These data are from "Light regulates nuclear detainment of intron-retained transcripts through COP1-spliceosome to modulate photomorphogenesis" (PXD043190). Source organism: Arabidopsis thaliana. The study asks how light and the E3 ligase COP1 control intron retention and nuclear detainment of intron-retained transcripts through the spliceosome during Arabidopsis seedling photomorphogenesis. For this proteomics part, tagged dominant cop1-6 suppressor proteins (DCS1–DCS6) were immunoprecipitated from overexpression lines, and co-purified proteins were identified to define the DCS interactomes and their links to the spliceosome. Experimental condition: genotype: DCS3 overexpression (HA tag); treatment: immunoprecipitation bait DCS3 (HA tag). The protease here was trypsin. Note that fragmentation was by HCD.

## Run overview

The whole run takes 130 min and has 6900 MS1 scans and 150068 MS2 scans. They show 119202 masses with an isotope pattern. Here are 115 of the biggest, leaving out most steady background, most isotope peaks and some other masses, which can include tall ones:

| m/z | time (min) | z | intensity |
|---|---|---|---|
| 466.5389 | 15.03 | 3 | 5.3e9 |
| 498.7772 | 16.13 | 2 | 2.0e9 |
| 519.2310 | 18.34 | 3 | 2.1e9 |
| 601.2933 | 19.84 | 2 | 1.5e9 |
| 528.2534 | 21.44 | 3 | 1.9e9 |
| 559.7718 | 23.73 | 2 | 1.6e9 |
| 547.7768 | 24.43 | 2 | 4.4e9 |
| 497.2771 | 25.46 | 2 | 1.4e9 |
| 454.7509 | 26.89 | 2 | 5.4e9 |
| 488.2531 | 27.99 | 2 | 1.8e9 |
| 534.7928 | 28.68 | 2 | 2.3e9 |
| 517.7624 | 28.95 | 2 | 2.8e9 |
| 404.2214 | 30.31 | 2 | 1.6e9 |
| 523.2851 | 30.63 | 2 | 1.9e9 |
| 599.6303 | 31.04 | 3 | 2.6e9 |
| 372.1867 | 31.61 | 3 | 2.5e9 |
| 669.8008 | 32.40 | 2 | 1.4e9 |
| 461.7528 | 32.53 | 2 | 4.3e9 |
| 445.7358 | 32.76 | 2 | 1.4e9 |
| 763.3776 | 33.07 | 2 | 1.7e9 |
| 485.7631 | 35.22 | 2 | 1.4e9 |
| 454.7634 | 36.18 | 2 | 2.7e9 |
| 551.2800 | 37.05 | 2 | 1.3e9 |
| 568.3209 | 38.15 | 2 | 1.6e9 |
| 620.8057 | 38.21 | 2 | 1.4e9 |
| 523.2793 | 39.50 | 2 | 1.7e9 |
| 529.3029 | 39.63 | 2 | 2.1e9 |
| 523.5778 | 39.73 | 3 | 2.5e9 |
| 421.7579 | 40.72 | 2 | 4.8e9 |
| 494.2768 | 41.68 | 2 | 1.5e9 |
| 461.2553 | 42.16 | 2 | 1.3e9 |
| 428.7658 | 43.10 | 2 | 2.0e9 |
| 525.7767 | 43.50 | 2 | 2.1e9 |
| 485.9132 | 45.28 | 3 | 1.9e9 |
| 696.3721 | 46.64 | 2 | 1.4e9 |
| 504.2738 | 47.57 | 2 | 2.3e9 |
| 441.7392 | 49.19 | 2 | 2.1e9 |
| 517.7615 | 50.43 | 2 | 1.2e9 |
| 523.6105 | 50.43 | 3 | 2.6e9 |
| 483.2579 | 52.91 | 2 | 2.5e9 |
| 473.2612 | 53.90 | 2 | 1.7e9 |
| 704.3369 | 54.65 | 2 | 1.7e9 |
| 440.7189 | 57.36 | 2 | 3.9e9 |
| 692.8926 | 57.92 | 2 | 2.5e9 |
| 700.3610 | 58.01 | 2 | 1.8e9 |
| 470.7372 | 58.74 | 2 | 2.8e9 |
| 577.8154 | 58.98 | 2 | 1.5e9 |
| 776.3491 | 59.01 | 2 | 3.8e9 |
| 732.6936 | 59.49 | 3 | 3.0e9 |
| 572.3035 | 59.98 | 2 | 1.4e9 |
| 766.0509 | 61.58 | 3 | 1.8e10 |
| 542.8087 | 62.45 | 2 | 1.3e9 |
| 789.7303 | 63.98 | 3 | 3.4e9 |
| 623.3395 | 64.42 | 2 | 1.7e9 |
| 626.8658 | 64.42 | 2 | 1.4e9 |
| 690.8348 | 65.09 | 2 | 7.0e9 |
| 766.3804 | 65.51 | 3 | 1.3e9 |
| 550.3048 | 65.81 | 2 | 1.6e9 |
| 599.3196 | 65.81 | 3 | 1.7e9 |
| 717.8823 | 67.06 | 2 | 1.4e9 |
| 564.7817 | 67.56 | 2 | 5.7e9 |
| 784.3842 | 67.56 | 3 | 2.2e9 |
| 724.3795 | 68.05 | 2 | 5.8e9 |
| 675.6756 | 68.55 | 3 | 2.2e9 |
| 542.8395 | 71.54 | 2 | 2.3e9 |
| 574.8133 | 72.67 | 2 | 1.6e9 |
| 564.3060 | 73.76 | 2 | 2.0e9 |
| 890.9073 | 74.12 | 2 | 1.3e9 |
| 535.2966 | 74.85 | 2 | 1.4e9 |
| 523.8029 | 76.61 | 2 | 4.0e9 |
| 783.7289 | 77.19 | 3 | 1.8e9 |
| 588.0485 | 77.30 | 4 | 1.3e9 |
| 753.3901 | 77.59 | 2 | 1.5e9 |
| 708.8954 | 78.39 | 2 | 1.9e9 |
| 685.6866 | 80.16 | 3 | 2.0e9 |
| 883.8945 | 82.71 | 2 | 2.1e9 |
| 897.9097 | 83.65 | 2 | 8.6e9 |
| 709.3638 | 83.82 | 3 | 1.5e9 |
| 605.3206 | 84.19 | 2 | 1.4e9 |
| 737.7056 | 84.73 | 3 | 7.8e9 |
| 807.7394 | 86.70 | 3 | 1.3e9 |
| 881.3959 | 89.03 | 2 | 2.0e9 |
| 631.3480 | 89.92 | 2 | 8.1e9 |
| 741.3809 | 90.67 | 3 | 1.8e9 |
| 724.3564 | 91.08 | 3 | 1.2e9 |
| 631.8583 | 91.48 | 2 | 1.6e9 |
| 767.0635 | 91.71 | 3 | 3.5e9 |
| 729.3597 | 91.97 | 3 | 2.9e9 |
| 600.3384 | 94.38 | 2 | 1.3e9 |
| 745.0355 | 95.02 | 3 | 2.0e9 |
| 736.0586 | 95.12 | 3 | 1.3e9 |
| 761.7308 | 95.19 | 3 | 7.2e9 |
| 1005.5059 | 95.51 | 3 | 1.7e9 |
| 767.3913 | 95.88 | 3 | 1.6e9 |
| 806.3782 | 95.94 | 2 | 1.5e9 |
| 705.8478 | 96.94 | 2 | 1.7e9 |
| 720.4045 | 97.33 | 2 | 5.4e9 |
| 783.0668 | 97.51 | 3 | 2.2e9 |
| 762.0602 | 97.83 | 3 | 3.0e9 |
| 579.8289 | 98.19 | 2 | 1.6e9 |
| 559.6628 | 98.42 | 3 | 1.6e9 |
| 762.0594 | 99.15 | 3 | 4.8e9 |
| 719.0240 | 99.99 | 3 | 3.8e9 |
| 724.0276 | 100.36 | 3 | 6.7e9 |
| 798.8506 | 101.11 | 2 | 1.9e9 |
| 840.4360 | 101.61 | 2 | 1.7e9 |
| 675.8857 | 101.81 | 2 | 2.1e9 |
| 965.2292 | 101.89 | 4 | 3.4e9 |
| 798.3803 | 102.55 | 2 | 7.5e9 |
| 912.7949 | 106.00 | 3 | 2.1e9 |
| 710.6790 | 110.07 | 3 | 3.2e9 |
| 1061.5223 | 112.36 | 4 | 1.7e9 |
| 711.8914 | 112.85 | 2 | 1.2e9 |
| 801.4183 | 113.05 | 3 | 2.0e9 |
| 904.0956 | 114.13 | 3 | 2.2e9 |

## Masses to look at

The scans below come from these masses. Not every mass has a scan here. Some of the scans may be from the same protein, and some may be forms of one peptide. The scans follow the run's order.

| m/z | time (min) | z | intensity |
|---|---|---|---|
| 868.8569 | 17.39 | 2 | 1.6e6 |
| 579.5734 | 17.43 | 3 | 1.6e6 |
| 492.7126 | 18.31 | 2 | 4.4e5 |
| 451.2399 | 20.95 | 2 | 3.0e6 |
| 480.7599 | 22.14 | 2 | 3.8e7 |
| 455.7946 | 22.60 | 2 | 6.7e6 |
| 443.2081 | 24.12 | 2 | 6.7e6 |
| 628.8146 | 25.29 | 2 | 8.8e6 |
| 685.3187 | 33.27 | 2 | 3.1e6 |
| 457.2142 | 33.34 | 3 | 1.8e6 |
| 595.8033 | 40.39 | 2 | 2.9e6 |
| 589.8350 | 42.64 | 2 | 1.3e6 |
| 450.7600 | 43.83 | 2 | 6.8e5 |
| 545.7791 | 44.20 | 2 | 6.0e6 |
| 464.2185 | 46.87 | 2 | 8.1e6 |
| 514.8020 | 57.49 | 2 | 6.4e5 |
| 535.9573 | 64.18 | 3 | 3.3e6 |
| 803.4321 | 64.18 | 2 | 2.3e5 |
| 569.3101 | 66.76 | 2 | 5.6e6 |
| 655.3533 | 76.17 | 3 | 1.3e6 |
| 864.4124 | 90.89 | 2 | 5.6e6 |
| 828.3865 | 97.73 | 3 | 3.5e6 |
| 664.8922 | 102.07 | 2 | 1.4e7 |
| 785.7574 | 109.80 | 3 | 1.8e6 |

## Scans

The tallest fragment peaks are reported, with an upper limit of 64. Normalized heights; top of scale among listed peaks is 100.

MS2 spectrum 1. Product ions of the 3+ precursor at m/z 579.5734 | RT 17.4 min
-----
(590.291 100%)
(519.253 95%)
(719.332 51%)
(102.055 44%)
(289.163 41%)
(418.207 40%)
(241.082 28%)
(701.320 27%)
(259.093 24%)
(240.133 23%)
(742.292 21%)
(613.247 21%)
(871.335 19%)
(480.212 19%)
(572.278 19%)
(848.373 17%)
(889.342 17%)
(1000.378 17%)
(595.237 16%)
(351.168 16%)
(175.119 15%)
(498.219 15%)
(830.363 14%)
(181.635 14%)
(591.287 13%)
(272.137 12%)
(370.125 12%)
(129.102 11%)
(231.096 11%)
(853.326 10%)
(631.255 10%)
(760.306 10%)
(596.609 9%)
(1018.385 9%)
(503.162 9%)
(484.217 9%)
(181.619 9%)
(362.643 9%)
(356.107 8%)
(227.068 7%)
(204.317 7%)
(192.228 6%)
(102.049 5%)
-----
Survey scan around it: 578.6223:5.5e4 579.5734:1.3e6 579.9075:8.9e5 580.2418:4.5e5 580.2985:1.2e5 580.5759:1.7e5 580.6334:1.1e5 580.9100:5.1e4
Peptide: EKEEDEEEEATENR, 99%
Peaks accounted for: 102.06: a1 | 175.12: y1 | 231.10: int(TE) | 240.13: b2-H2O | 241.08: int(EE-H2O) | 259.09: int(EE) | 272.14: y2-NH3 | 289.16: y2 | 351.17: y6-H2O++ | 418.21: y3 | 480.21: y8-H2O++ | 498.22: b4-H2O | 503.16: int(EEDE) | 519.25: y4 | 572.28: y5-H2O | 590.29: y5 | 613.25: b5-H2O | 631.26: b5 | 701.32: y6-H2O | 719.33: y6 | 742.29: b6-H2O | 760.31: b6 | 830.36: y7-H2O | 848.37: y7 | 871.34: b7-H2O | 889.34: b7 | 1000.38: b8-H2O | 1018.39: b8

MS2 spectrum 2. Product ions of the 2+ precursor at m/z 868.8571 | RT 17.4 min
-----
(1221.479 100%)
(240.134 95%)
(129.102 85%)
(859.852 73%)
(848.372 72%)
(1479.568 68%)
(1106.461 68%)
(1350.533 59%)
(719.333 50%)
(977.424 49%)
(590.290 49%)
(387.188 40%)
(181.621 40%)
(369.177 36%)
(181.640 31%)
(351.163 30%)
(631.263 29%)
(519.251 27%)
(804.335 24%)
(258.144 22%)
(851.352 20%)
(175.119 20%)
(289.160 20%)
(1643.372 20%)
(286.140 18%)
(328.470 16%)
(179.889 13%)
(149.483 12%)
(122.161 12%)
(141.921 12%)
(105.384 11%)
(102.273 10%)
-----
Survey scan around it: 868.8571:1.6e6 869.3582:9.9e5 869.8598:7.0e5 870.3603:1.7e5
Same neutral mass as scan 1, in a different charge state and at about the same time. The peaks in common include scan 1's b5, y1, y2, y4, y5, y6 and y7.
Peptide: EKEEDEEEEATENR, 99%
Peaks accounted for: 175.12: y1 | 240.13: b2-H2O | 258.14: b2 | 289.16: y2 | 369.18: b3-H2O | 387.19: b3 | 519.25: y4 | 590.29: y5 | 631.26: b5 | 719.33: y6 | 804.34: y13++ | 848.37: y7 | 859.85: parent-H2O++ | 977.42: y8 | 1106.46: y9 | 1221.48: y10 | 1350.53: y11 | 1479.57: y12

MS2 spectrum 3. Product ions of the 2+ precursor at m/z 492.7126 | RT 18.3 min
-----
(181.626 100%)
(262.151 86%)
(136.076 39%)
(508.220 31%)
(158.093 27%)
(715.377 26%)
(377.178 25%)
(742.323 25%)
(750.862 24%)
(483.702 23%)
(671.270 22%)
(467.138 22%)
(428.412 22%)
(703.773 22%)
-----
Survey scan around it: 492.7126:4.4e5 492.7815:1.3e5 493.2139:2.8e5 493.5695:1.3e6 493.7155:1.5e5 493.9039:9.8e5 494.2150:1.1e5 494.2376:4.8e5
Peptide: QNAYMDSR, 99%
Peaks accounted for: 136.08: Y immonium | 158.09: y1-NH3 | 262.15: y2 | 377.18: y3 | 483.70: parent-H2O++ | 508.22: y4 | 742.32: y6

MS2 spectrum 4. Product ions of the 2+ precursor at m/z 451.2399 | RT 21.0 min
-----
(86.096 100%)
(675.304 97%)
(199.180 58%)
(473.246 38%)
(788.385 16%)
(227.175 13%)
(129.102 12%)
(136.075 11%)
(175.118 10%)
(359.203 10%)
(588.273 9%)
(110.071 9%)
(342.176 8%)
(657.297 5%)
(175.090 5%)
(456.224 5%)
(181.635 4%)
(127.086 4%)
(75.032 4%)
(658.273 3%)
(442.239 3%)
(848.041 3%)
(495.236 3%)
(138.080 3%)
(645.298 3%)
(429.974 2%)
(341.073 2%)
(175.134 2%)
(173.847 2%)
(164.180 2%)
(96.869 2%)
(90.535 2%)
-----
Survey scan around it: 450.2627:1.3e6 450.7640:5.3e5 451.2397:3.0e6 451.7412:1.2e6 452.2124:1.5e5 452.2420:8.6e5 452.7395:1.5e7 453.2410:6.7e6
Peptide: LLSDNPSR, 99%
Peaks accounted for: 86.10: L/I immonium | 175.12: y1 | 199.18: a2 | 227.18: b2 | 342.18: y3-NH3 | 359.20: y3 | 442.24: parent-H2O++ | 456.22: y4-NH3 | 473.25: y4 | 588.27: y5 | 657.30: y6-H2O | 658.27: y6-NH3 | 675.30: y6 | 788.39: y7

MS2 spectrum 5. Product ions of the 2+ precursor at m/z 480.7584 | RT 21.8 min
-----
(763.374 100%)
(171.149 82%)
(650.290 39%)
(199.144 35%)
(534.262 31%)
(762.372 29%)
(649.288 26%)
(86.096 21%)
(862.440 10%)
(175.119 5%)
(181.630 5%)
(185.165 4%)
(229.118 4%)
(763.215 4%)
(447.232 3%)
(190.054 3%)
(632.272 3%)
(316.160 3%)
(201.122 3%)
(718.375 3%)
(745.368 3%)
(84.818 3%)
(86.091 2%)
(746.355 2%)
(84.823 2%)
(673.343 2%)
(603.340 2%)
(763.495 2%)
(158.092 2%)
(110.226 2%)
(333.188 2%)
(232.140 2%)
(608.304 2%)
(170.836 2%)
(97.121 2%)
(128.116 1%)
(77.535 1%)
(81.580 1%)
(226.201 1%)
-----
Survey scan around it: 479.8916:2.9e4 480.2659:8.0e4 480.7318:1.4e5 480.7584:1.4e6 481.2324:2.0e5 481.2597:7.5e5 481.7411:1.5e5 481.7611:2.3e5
Peptide: VVIDSNTGR, 99%
Peaks accounted for: 86.10: L/I immonium | 158.09: y1-NH3 | 171.15: a2 | 175.12: y1 | 199.14: b2 | 201.12: int(ID-CO) | 229.12: int(ID) | 232.14: y2 | 316.16: y3-NH3 | 333.19: y3 | 447.23: y4 | 534.26: y5 | 649.29: y6 | 762.37: y7

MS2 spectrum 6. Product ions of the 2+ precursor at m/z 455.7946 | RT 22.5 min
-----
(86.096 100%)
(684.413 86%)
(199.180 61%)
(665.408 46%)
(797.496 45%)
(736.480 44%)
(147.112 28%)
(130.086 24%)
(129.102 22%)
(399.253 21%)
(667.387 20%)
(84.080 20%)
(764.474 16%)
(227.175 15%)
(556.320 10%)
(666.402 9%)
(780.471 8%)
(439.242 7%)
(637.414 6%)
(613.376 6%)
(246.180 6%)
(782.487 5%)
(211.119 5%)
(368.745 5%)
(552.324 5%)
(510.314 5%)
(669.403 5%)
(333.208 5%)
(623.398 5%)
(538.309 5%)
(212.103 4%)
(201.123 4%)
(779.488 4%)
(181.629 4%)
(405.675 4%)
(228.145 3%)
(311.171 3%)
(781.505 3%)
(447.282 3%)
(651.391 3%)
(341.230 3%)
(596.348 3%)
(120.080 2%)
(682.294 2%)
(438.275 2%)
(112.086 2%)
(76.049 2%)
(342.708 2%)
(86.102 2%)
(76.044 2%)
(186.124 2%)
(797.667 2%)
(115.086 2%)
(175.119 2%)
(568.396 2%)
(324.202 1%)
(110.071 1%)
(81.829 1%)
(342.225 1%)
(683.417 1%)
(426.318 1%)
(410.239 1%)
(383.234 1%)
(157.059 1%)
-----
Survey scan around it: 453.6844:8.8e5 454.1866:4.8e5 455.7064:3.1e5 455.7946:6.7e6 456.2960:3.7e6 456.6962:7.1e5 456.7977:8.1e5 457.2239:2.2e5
Peptide: LLARPNVK, 95%
Peaks accounted for: 84.08: K-NH3 immonium | 86.10: L/I immonium | 112.09: R-NH3 immonium | 129.10: y1-H2O | 130.09: y1-NH3 | 147.11: y1 | 199.18: a2 | 212.10: int(PN) | 227.18: b2 | 228.15: int(AR) | 246.18: y2 | 311.17: int(PNV) | 324.20: b6-H2O++ | 333.21: b6++ | 341.23: int(LAR) | 342.71: y6++ | 399.25: y7++ | 439.24: int(ARPN) | 447.28: parent-NH3++ | 596.35: y5-NH3 | 613.38: y5 | 637.41: a6 | 665.41: b6 | 667.39: y6-NH3 | 684.41: y6 | 736.48: a7 | 764.47: b7 | 780.47: y7-NH3 | 797.50: y7

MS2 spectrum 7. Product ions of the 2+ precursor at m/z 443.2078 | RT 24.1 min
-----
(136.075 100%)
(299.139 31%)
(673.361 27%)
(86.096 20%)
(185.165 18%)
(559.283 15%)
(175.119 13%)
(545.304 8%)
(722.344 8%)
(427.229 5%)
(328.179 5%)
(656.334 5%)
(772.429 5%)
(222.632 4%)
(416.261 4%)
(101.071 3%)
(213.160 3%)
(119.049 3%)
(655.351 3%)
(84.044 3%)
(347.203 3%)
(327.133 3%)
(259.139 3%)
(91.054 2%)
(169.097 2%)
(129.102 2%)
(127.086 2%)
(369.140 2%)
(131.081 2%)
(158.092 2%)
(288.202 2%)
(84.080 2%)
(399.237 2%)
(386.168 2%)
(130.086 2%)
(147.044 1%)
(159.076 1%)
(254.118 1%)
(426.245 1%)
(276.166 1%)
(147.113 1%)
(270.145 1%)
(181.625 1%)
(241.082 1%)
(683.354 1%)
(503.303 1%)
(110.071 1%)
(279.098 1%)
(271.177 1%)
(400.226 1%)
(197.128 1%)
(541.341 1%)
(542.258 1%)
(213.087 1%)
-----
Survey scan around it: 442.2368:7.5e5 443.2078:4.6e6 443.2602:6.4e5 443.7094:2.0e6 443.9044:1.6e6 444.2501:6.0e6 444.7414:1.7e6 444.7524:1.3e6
Peptide: YYDPATR, 95%
Peaks accounted for: 136.08: Y immonium | 158.09: y1-NH3 | 169.10: int(PA) | 175.12: y1 | 213.09: int(DP) | 222.63: y4++ | 259.14: y2-NH3 | 270.15: int(PAT) | 276.17: y2 | 279.10: int(YD) | 299.14: a2 | 327.13: b2 | 347.20: y3 | 426.25: y4-H2O | 427.23: y4-NH3 | 542.26: y5-NH3 | 559.28: y5 | 722.34: y6

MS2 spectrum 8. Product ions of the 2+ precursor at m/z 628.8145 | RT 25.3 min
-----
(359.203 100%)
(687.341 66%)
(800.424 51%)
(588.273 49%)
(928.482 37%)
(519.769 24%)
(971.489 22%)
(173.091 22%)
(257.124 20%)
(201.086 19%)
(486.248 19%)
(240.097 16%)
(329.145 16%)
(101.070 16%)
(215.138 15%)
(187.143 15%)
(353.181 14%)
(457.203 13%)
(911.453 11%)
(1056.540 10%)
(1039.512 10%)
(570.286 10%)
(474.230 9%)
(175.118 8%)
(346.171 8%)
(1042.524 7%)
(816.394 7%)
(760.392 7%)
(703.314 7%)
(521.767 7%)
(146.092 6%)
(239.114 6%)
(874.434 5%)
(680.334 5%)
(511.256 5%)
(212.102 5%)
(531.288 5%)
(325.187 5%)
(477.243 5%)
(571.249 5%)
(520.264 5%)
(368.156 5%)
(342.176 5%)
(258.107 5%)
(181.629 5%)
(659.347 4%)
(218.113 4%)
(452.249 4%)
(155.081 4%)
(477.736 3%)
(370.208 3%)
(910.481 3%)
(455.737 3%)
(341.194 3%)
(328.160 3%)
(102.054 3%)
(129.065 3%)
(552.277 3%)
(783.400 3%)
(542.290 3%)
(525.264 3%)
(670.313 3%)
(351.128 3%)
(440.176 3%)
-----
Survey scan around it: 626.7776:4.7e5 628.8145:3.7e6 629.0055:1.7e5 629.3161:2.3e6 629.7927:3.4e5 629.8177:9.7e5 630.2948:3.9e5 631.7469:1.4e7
Peptide: AEQQLVNDPSR, 99%
Peaks accounted for: 101.07: Q immonium | 102.05: E immonium | 173.09: a2 | 175.12: y1 | 201.09: b2 | 240.10: int(EQ-H2O) | 257.12: int(QQ) | 258.11: int(EQ) | 329.15: b3 | 341.19: y3-H2O | 342.18: y3-NH3 | 359.20: y3 | 370.21: int(QQL) | 440.18: b4-NH3 | 455.74: y8-H2O++ | 457.20: b4 | 474.23: y4 | 519.77: y9-H2O++ | 520.26: y9-NH3++ | 542.29: a5 | 552.28: b5-H2O | 570.29: b5 | 571.25: y5-NH3 | 588.27: y5 | 670.31: y6-NH3 | 687.34: y6 | 783.40: b7 | 800.42: y7 | 911.45: y8-NH3 | 928.48: y8 | 1039.51: y9-NH3 | 1056.54: y9

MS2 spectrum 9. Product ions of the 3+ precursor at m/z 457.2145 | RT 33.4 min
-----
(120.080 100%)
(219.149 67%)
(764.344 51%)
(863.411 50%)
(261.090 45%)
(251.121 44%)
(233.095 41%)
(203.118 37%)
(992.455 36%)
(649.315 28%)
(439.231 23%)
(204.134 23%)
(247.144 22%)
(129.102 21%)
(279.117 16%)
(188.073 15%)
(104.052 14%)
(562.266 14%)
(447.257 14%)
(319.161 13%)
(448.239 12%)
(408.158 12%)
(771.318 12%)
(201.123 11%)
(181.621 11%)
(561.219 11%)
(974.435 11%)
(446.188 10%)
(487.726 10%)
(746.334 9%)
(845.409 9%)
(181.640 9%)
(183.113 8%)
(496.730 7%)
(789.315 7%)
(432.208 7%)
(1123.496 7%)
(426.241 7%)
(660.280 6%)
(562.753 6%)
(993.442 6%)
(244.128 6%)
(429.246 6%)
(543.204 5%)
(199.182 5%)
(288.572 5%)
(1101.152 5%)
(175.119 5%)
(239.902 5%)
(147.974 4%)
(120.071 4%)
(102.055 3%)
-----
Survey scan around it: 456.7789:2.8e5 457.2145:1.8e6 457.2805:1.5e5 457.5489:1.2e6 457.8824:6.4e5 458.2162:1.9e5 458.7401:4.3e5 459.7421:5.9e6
Peptide: VFMEVDSDKDGK, 99%
Peaks accounted for: 102.06: E immonium | 104.05: M immonium | 120.08: F immonium | 129.10: y1-H2O | 204.13: y2 | 219.15: a2 | 233.10: int(ME-CO) | 244.13: int(DK) | 247.14: b2 | 251.12: int(FM-CO) | 261.09: int(ME) | 279.12: int(FM) | 319.16: y3 | 408.16: int(FME) | 429.25: y4-H2O | 432.21: y8++ | 446.19: int(DSDK) | 447.26: y4 | 487.73: y9-H2O++ | 496.73: y9++ | 649.32: y6 | 746.33: y7-H2O | 764.34: y7 | 845.41: y8-H2O | 863.41: y8 | 974.44: y9-H2O | 992.46: y9 | 1123.50: y10

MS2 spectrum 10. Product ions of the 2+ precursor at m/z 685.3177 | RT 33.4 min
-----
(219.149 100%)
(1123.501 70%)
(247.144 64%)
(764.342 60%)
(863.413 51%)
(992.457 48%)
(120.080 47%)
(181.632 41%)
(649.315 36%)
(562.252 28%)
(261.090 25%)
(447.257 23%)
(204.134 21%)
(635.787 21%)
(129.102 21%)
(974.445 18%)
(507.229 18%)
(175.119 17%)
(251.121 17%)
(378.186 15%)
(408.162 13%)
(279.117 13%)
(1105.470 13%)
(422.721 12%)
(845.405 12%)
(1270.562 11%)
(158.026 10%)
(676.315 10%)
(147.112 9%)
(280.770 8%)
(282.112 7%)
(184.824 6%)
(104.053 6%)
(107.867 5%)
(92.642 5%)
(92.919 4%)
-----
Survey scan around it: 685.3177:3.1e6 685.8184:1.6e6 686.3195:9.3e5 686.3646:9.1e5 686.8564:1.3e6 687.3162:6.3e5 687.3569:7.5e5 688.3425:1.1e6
Same neutral mass as scan 9, at another charge and at about the same time. Shared peaks include that scan's b2, y2, y4, y6, y7, y8, y9 and y10.
Peptide: VFMEVDSDKDGK, 99%
Peaks accounted for: 104.05: M immonium | 120.08: F immonium | 129.10: y1-H2O | 147.11: y1 | 204.13: y2 | 219.15: a2 | 247.14: b2 | 251.12: int(FM-CO) | 261.09: int(ME) | 279.12: int(FM) | 378.19: b3 | 408.16: int(FME) | 447.26: y4 | 507.23: b4 | 562.25: y10++ | 635.79: y11++ | 649.32: y6 | 676.32: parent-H2O++ | 764.34: y7 | 845.41: y8-H2O | 863.41: y8 | 974.45: y9-H2O | 992.46: y9 | 1123.50: y10 | 1270.56: y11

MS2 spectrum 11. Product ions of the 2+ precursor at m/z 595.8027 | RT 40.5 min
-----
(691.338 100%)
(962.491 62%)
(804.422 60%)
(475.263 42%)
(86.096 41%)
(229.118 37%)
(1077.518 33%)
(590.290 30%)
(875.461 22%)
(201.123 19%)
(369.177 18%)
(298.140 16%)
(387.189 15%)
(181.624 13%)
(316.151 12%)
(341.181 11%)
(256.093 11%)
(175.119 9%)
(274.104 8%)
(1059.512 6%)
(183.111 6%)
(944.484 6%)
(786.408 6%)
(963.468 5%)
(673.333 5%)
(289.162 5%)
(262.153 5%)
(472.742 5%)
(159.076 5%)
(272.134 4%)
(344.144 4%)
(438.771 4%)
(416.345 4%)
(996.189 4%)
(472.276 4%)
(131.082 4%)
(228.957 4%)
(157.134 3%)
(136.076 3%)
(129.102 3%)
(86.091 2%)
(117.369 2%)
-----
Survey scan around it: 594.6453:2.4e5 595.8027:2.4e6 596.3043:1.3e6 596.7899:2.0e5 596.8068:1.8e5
Peptide: IDSALTDSVNR, 99%
Peaks accounted for: 86.10: L/I immonium | 131.08: int(SA-CO) | 159.08: int(SA) | 175.12: y1 | 201.12: a2 | 229.12: b2 | 256.09: int(DSA-H2O) | 272.13: y2-NH3 | 274.10: int(DSA) | 289.16: y2 | 298.14: b3-H2O | 316.15: b3 | 369.18: b4-H2O | 387.19: b4 | 472.74: y9-H2O++ | 475.26: y4 | 590.29: y5 | 673.33: y6-H2O | 691.34: y6 | 786.41: y7-H2O | 804.42: y7 | 875.46: y8 | 944.48: y9-H2O | 962.49: y9 | 1059.51: y10-H2O | 1077.52: y10

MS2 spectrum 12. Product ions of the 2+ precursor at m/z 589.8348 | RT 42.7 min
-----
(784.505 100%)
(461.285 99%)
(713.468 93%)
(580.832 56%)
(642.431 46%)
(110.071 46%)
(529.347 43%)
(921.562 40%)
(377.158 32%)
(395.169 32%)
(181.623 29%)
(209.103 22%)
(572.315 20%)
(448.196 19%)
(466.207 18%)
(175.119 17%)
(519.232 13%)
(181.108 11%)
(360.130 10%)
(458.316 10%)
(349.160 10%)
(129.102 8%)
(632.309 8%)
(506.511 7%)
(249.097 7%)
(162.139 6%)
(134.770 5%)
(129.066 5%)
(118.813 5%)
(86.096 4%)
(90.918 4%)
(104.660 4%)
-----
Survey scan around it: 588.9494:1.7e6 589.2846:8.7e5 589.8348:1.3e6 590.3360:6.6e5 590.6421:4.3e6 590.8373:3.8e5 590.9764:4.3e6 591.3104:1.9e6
Peptide: EQHAAIAALVR, 99%
Peaks accounted for: 86.10: L/I immonium | 110.07: H immonium | 175.12: y1 | 181.11: int(HA-CO) | 209.10: int(HA) | 377.16: b3-H2O | 395.17: b3 | 448.20: b4-H2O | 461.29: y9++ | 466.21: b4 | 519.23: b5-H2O | 529.35: y5 | 580.83: parent-H2O++ | 632.31: b6-H2O | 642.43: y6 | 713.47: y7 | 784.51: y8 | 921.56: y9

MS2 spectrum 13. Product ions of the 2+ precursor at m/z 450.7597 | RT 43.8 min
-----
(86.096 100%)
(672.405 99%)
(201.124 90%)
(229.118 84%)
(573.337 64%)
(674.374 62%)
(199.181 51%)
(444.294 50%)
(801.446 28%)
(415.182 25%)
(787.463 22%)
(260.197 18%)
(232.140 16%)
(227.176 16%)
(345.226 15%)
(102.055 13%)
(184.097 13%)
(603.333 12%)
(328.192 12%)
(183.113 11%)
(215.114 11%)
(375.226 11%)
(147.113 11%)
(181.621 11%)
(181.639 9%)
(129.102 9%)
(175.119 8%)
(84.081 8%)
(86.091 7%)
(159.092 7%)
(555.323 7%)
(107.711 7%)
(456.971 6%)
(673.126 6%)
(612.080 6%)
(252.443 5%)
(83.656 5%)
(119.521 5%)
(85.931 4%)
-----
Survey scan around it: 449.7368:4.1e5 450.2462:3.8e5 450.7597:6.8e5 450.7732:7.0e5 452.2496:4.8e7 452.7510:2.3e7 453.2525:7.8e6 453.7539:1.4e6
Peptide: VEVEVIGR, 99%
Peaks accounted for: 86.10: L/I immonium | 102.06: E immonium | 175.12: y1 | 201.12: a2 | 215.11: y2-NH3 | 229.12: b2 | 232.14: y2 | 345.23: y3 | 444.29: y4 | 555.32: y5-H2O | 573.34: y5 | 672.41: y6 | 801.45: y7

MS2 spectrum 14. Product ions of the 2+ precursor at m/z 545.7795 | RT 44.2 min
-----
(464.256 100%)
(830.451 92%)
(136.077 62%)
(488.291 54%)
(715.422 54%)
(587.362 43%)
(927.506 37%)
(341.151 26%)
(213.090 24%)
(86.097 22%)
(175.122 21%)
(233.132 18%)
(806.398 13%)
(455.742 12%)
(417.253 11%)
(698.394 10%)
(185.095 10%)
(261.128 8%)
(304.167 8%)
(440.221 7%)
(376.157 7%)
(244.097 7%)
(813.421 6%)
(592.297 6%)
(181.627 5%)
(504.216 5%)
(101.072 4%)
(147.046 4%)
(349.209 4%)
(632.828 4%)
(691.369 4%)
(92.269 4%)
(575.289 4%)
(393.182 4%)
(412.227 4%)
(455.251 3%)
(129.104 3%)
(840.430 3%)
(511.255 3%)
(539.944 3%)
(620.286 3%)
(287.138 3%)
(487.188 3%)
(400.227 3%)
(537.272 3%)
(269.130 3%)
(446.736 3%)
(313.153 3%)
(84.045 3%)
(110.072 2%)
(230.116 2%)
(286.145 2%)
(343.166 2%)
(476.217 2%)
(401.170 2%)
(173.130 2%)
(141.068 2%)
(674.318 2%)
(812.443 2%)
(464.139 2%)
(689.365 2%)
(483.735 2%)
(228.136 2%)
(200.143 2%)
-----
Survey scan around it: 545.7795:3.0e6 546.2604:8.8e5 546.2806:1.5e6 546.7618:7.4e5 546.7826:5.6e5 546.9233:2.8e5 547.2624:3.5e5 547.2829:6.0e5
Peptide: YPDQVALER, 99%
Peaks accounted for: 84.05: E-H2O immonium | 86.10: L/I immonium | 101.07: Q immonium | 136.08: Y immonium | 175.12: y1 | 185.10: int(PD-CO) | 213.09: int(PD) | 233.13: a2 | 244.10: int(DQ) | 261.13: b2 | 287.14: y2-NH3 | 304.17: y2 | 341.15: int(PDQ) | 343.17: int(DQV) | 349.21: y6-H2O++ | 376.16: b3 | 400.23: y3-NH3 | 417.25: y3 | 440.22: int(PDQV) | 455.25: y8-H2O++ | 455.74: y8-NH3++ | 464.26: y8++ | 487.19: b4-NH3 | 488.29: y4 | 504.22: b4 | 537.27: parent-NH3++ | 587.36: y5 | 698.39: y6-NH3 | 715.42: y6 | 812.44: y7-H2O | 813.42: y7-NH3 | 830.45: y7 | 927.51: y8

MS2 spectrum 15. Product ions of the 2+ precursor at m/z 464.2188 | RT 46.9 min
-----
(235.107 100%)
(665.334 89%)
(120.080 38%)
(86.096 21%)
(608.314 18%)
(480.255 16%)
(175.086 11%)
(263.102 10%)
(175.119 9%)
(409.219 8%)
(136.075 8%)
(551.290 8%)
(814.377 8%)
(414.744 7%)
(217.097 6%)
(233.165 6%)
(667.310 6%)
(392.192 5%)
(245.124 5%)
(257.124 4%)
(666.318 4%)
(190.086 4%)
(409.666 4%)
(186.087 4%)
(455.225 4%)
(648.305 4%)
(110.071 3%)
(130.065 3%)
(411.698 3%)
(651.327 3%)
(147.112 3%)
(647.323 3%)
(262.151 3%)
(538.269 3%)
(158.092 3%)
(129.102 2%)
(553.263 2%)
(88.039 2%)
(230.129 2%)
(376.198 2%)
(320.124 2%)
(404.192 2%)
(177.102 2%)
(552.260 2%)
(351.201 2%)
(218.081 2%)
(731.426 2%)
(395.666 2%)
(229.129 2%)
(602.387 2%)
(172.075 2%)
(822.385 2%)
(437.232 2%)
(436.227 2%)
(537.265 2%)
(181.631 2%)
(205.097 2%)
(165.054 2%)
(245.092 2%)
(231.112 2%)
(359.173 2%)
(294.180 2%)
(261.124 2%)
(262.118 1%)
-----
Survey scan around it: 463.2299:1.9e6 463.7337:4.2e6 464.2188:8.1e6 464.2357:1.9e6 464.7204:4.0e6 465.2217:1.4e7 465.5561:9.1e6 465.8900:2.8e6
Peptide: DFGGAAFSR, 99%
Peaks accounted for: 88.04: a1 | 120.08: F immonium | 158.09: y1-NH3 | 175.12: y1 | 177.10: int(FG-CO) | 186.09: int(GGA) | 205.10: int(FG) | 235.11: a2 | 245.09: b2-H2O | 245.12: y2-NH3 | 257.12: int(GGAA) | 262.12: int(FGG) | 262.15: y2 | 263.10: b2 | 320.12: b3 | 392.19: y3-NH3 | 409.22: y3 | 480.26: y4 | 551.29: y5 | 608.31: y6 | 647.32: y7-H2O | 648.31: y7-NH3 | 665.33: y7

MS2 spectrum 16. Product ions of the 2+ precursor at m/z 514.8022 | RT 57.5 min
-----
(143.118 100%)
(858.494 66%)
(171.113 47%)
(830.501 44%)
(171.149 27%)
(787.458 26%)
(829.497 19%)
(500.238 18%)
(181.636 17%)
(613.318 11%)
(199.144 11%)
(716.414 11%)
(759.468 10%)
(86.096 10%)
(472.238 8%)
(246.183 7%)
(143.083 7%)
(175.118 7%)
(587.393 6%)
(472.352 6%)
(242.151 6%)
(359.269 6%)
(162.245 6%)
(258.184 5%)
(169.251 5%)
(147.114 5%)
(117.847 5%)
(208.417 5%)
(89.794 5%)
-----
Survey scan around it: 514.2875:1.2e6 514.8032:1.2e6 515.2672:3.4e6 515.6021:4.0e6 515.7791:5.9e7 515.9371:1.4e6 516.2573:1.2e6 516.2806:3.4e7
Peptide: AVAAEDLIVK, 99%
Peaks accounted for: 86.10: L/I immonium | 143.08: int(AA) | 143.12: a2 | 147.11: y1 | 171.11: b2 | 242.15: b3 | 246.18: y2 | 359.27: y3 | 472.35: y4 | 716.41: y6 | 787.46: y7 | 858.49: y8

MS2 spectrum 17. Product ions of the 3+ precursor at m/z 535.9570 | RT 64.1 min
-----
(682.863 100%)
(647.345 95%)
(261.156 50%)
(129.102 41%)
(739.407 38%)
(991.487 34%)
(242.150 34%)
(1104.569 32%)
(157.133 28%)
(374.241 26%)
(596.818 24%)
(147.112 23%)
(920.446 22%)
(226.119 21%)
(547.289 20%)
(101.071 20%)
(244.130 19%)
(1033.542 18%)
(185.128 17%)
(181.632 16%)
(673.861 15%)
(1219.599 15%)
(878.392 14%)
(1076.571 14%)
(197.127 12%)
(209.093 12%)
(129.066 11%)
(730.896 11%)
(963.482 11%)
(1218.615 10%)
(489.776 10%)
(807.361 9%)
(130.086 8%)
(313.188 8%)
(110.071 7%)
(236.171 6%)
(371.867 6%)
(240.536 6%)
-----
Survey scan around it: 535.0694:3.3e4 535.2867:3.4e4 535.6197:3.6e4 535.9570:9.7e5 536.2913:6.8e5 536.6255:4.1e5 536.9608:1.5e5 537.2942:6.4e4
Peptide: GALATVDRDYGILNK, 99%
Peaks accounted for: 101.07: a2 | 129.07: b2 | 129.10: y1-H2O | 130.09: y1-NH3 | 147.11: y1 | 157.13: int(AL-CO) | 185.13: int(AL) | 242.15: b3 | 244.13: y2-NH3 | 261.16: y2 | 313.19: b4 | 374.24: y3 | 489.78: y8++ | 547.29: y9++ | 596.82: y10++ | 647.35: y11++ | 673.86: y12-H2O++ | 682.86: y12++ | 730.90: y13-NH3++ | 739.41: y13++

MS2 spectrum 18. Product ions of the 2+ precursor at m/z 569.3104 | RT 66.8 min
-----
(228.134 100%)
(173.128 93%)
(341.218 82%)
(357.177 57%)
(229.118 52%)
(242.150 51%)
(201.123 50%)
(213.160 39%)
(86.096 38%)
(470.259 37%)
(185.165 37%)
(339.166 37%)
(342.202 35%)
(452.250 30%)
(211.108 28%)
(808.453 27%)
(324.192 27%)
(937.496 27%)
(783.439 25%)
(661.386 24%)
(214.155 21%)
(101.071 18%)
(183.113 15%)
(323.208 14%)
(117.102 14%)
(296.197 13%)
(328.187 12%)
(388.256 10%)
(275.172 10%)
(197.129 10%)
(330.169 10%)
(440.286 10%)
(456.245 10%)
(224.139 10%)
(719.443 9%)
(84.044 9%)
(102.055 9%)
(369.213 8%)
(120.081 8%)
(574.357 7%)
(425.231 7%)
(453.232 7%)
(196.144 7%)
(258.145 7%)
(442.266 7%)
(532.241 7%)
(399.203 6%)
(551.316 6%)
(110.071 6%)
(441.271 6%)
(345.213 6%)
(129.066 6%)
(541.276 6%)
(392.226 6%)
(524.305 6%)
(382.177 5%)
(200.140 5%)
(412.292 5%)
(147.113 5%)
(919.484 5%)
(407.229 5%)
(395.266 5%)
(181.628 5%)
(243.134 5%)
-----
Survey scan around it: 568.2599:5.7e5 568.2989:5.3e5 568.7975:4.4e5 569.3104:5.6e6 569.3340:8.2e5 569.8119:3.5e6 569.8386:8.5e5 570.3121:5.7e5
Peptide: SLEFSSVIQK, 99%
Peaks accounted for: 84.04: E-H2O immonium | 86.10: L/I immonium | 101.07: Q immonium | 102.06: E immonium | 120.08: F immonium | 147.11: y1 | 173.13: a2 | 183.11: b2-H2O | 201.12: b2 | 258.15: y2-NH3 | 275.17: y2 | 330.17: b3 | 341.22: int(VIQ) | 388.26: y3 | 574.36: y5 | 661.39: y6 | 808.45: y7 | 919.48: y8-H2O | 937.50: y8

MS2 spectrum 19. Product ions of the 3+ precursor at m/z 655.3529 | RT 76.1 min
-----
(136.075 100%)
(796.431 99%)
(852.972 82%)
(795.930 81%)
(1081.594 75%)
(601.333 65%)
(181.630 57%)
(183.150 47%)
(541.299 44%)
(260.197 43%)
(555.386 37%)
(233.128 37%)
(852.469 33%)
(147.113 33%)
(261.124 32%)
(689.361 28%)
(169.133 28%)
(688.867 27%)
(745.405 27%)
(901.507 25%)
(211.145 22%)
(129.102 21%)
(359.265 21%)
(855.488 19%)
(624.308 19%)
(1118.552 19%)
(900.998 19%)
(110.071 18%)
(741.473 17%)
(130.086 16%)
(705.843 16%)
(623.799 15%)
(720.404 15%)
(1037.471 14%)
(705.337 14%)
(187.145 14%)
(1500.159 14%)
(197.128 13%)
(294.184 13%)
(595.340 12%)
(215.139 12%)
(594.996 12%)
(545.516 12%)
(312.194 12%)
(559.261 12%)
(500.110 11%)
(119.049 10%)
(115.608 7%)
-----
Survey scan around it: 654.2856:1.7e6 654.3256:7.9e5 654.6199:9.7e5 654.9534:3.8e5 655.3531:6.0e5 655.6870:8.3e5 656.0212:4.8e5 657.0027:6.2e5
Peptide: YPLTLGTHPEDGQPVVLK, 99%
Peaks accounted for: 110.07: H immonium | 129.10: y1-H2O | 130.09: y1-NH3 | 136.08: Y immonium | 147.11: y1 | 169.13: int(PV-CO) | 183.15: int(PL-CO) | 187.15: int(LT-CO) | 197.13: int(PV) | 211.15: int(PL) | 215.14: int(LT) | 233.13: a2 | 260.20: y2 | 261.12: b2 | 294.18: int(PLT-H2O) | 312.19: int(PLT) | 359.27: y3 | 541.30: y10++ | 555.39: y5 | 688.87: y13++ | 705.34: b13++ | 705.84: b13++ isotope | 745.41: y14++ | 795.93: y15++ | 796.43: y15++ isotope | 852.47: y16++ | 855.49: y8 | 901.00: y17++ | 901.51: y17++ isotope | 1081.59: y10

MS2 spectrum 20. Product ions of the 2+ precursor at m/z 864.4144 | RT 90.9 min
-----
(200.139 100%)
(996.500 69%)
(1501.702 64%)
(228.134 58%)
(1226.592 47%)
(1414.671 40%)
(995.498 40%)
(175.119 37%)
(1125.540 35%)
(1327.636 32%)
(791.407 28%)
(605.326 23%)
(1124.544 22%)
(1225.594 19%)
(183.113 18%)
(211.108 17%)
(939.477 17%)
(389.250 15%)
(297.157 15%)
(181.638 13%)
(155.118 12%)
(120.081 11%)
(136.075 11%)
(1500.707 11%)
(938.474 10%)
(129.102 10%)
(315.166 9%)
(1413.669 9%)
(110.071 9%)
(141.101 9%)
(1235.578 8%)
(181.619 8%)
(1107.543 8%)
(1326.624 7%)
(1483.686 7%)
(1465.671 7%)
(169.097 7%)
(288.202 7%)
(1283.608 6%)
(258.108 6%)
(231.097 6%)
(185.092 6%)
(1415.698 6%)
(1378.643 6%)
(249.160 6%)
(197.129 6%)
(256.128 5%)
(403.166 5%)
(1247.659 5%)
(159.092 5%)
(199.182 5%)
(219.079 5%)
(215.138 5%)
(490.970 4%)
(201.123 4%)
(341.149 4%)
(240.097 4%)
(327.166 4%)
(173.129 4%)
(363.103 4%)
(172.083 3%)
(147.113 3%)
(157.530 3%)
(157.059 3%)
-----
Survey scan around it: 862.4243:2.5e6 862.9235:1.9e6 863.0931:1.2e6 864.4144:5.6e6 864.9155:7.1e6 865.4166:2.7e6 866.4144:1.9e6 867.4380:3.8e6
Peptide: NLSSTTEGFWSETIR, 99%
Peaks accounted for: 120.08: F immonium | 159.09: W immonium | 173.13: int(LS-CO) | 175.12: y1 | 183.11: int(LS-H2O) | 197.13: int(TI-H2O) | 200.14: a2 | 201.12: int(LS) | 211.11: b2-NH3 | 215.14: int(TI) | 228.13: b2 | 231.10: int(TE) | 288.20: y2 | 297.16: b3-H2O | 315.17: b3 | 389.25: y3 | 605.33: y5 | 791.41: y6 | 938.47: y7 | 995.50: y8 | 1124.54: y9 | 1225.59: y10 | 1326.62: y11 | 1413.67: y12 | 1483.69: y13-NH3 | 1500.71: y13

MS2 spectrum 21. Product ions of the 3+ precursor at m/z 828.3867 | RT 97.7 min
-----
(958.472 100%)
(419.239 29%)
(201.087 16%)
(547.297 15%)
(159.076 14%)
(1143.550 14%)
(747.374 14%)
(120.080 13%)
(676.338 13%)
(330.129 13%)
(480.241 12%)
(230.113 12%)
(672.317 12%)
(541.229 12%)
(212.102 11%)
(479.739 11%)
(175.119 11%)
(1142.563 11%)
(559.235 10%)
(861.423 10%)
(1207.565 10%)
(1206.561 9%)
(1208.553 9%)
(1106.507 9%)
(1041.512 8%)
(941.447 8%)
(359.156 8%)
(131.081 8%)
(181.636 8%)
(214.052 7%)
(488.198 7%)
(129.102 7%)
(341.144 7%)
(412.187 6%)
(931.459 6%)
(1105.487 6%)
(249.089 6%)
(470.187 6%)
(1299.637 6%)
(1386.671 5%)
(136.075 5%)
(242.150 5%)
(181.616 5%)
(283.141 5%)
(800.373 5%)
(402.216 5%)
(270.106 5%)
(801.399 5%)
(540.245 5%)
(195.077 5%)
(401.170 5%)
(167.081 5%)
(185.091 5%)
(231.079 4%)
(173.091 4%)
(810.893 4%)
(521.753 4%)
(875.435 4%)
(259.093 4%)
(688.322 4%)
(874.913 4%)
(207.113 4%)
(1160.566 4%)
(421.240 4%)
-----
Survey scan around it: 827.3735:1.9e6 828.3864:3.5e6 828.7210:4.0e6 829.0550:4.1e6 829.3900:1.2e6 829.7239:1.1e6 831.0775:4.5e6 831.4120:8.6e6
Peptide: SAAEEALQSFSGVTM[+15.9949]PNAEQPFR, 99%
Peaks accounted for: 120.08: F immonium | 131.08: a2 | 159.08: b2 | 173.09: int(AE-CO) | 175.12: y1 | 201.09: int(AE) | 212.10: b3-H2O | 230.11: b3 | 231.08: int(TM[+15.9949]-H2O) | 242.15: int(LQ) | 249.09: int(TM[+15.9949]) | 259.09: int(EE) | 283.14: int(PNA) | 330.13: int(AEE) | 341.14: b4-H2O | 359.16: b4 | 402.22: y3-NH3 | 419.24: y3 | 470.19: b5-H2O | 479.74: y8++ | 480.24: y8++ isotope | 488.20: b5 | 541.23: b6-H2O | 547.30: y4 | 559.24: b6 | 672.32: b7 | 676.34: y5 | 747.37: y6 | 800.37: b8 | 861.42: y7 | 941.45: y8-NH3 | 958.47: y8 | 1041.51: y9-CH4SO | 1142.56: y10-CH4SO | 1206.56: y10 | 1207.57: y10 isotope

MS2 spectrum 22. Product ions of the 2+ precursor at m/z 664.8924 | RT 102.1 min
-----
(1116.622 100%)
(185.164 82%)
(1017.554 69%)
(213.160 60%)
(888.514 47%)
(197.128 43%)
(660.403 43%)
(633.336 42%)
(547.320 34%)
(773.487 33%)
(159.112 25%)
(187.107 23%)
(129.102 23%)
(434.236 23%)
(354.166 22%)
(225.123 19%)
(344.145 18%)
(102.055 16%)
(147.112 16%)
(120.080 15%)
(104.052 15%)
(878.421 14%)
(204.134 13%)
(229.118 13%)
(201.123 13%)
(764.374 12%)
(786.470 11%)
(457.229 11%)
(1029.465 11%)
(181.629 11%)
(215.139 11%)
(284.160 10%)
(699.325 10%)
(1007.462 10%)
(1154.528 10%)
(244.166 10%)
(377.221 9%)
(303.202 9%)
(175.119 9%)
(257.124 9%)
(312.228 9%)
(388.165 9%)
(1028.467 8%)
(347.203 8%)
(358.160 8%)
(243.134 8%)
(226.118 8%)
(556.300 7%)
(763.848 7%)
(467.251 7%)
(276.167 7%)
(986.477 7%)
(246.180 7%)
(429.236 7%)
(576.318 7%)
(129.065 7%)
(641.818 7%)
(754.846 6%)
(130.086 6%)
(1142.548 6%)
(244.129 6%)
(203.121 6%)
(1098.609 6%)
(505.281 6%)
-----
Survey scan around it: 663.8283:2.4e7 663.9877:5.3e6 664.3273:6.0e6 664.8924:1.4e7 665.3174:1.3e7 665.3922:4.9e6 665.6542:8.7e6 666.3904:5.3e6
Peptide: VIVEDIILSATR, 99%
Peaks accounted for: 102.06: E immonium | 175.12: y1 | 185.16: a2 | 201.12: int(LS) | 213.16: b2 | 229.12: int(VE) | 276.17: y2 | 312.23: b3 | 344.15: int(VED) | 347.20: y3 | 358.16: int(EDI) | 434.24: y4 | 457.23: int(IVED) | 547.32: y5 | 556.30: b5 | 660.40: y6 | 773.49: y7 | 888.51: y8 | 1017.55: y9 | 1098.61: y10-H2O | 1116.62: y10

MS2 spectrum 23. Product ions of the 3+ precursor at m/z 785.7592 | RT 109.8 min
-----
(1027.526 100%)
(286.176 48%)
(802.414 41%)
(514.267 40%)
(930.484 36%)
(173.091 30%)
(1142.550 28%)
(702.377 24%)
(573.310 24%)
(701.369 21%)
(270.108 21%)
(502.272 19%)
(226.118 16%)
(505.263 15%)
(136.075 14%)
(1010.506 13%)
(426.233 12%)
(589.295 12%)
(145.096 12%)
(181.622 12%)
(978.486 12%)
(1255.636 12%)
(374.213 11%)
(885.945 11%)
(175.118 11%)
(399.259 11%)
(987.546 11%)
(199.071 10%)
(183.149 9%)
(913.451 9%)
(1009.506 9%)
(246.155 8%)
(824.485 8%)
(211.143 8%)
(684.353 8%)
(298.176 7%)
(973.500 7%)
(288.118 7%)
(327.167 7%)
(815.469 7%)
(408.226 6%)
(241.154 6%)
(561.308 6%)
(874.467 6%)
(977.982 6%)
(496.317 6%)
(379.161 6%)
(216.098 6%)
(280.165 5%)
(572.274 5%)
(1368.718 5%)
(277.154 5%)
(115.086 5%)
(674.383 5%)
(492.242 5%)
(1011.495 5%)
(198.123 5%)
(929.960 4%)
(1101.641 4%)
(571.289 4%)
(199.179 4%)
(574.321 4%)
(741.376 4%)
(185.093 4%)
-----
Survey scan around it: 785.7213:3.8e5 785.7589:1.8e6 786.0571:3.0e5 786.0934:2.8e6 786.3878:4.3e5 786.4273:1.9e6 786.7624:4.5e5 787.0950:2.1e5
Peptide: TAILPLSQYLLDPQTQAQQAR, 99%
Peaks accounted for: 136.08: Y immonium | 145.10: a2 | 173.09: b2 | 175.12: y1 | 183.15: int(LP-CO) | 198.12: int(PQ-CO) | 211.14: int(LP) | 216.10: int(SQ) | 226.12: int(PQ) | 246.16: y2 | 277.15: int(YL) | 280.17: int(PLS-H2O) | 286.18: b3 | 298.18: int(PLS) | 327.17: int(PQT) | 374.21: y3 | 379.16: int(SQY) | 399.26: b4 | 426.23: int(PLSQ) | 492.24: int(LSQY) | 496.32: b5 | 502.27: y4 | 505.26: y9-H2O++ | 514.27: y9++ | 573.31: y5 | 589.30: int(PLSQY) | 701.37: y6 | 702.38: int(PLSQYL) | 802.41: y7 | 824.49: b8 | 913.45: y8-NH3 | 987.55: b9 | 1009.51: y9-H2O | 1010.51: y9-NH3 | 1027.53: y9 | 1142.55: y10 | 1255.64: y11 | 1368.72: y12

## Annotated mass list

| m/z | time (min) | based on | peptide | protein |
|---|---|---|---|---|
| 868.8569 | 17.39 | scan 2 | EKEEDEEEEATENR | CSI1 |
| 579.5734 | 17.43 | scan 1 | EKEEDEEEEATENR | CSI1 |
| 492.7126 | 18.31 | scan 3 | QNAYMDSR | ATEH1 |
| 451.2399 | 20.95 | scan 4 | LLSDNPSR | CSI1 |
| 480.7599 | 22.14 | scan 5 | VVIDSNTGR | RBP47A (or a close relative) |
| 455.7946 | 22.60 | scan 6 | LLARPNVK | THI1 |
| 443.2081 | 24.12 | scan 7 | YYDPATR | ASP2 (or a close relative) |
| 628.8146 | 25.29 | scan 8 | AEQQLVNDPSR | ASP2 |
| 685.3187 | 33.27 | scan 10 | VFMEVDSDKDGK | ATEH1 |
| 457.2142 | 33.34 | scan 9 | VFMEVDSDKDGK | ATEH1 |
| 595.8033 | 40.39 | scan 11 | IDSALTDSVNR | CSI1 |
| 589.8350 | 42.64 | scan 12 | EQHAAIAALVR | CSI1 |
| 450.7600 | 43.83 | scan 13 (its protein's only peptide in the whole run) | VEVEVIGR | At1g01540 (rests on one peptide) |
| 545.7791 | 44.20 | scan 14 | YPDQVALER | CSI1 |
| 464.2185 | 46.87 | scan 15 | DFGGAAFSR | ATEH1 |
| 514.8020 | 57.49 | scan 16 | AVAAEDLIVK | THI1 |
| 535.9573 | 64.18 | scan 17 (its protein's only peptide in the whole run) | GALATVDRDYGILNK | FAD2 (rests on one peptide) |
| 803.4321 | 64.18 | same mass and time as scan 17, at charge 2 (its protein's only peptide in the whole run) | GALATVDRDYGILNK | FAD2 (rests on one peptide) |
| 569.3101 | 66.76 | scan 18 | SLEFSSVIQK | At1g60070 |
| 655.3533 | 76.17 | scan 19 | YPLTLGTHPEDGQPVVLK | DNA topoisomerase (F4JRX3) |
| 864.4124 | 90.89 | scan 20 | NLSSTTEGFWSETIR | CSI1 |
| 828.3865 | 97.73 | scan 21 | SAAEEALQSFSGVTM[+15.9949]PNAEQPFR | RBP47A |
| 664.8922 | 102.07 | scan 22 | VIVEDIILSATR | CSI1 |
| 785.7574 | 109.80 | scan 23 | TAILPLSQYLLDPQTQAQQAR | CSI1 |

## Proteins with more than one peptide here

- Scans 1, 2, 4, 11, 12, 14, 20, 22 and 23: 8 peptides of Protein CELLULOSE SYNTHASE INTERACTIVE 1 (CSI1, F4IIM1). These scans cover residues 220-234, 778-789, 815-825, 1001-1014, 1173-1181, 1339-1357 and 1781-1801 of its 2150 residues.
- Scans 3, 9, 10 and 15: 3 peptides of Calcium-binding EF hand family protein (ATEH1, Q9LM78). These scans cover residues 366-377, 545-552 and 928-936 of its 1019 residues.
- Scans 5 and 21: 2 peptides of Polyadenylate-binding protein RBP47A (RBP47A, F4I3B3). These scans cover residues 171-193 and 245-253 of its 445 residues. 1 of the peptides could also come from a close relative.
- Scans 6 and 16: 2 peptides of Thiamine thiazole synthase, chloroplastic (THI1, Q38814). These scans cover residues 173-180 and 184-193 of its 349 residues.
- Scans 7 and 8: 2 peptides of Aspartate aminotransferase, cytoplasmic isozyme 1 (ASP2, P46645). These scans cover residues 55-65 and 153-159 of its 405 residues. 1 of the peptides could also come from a close relative.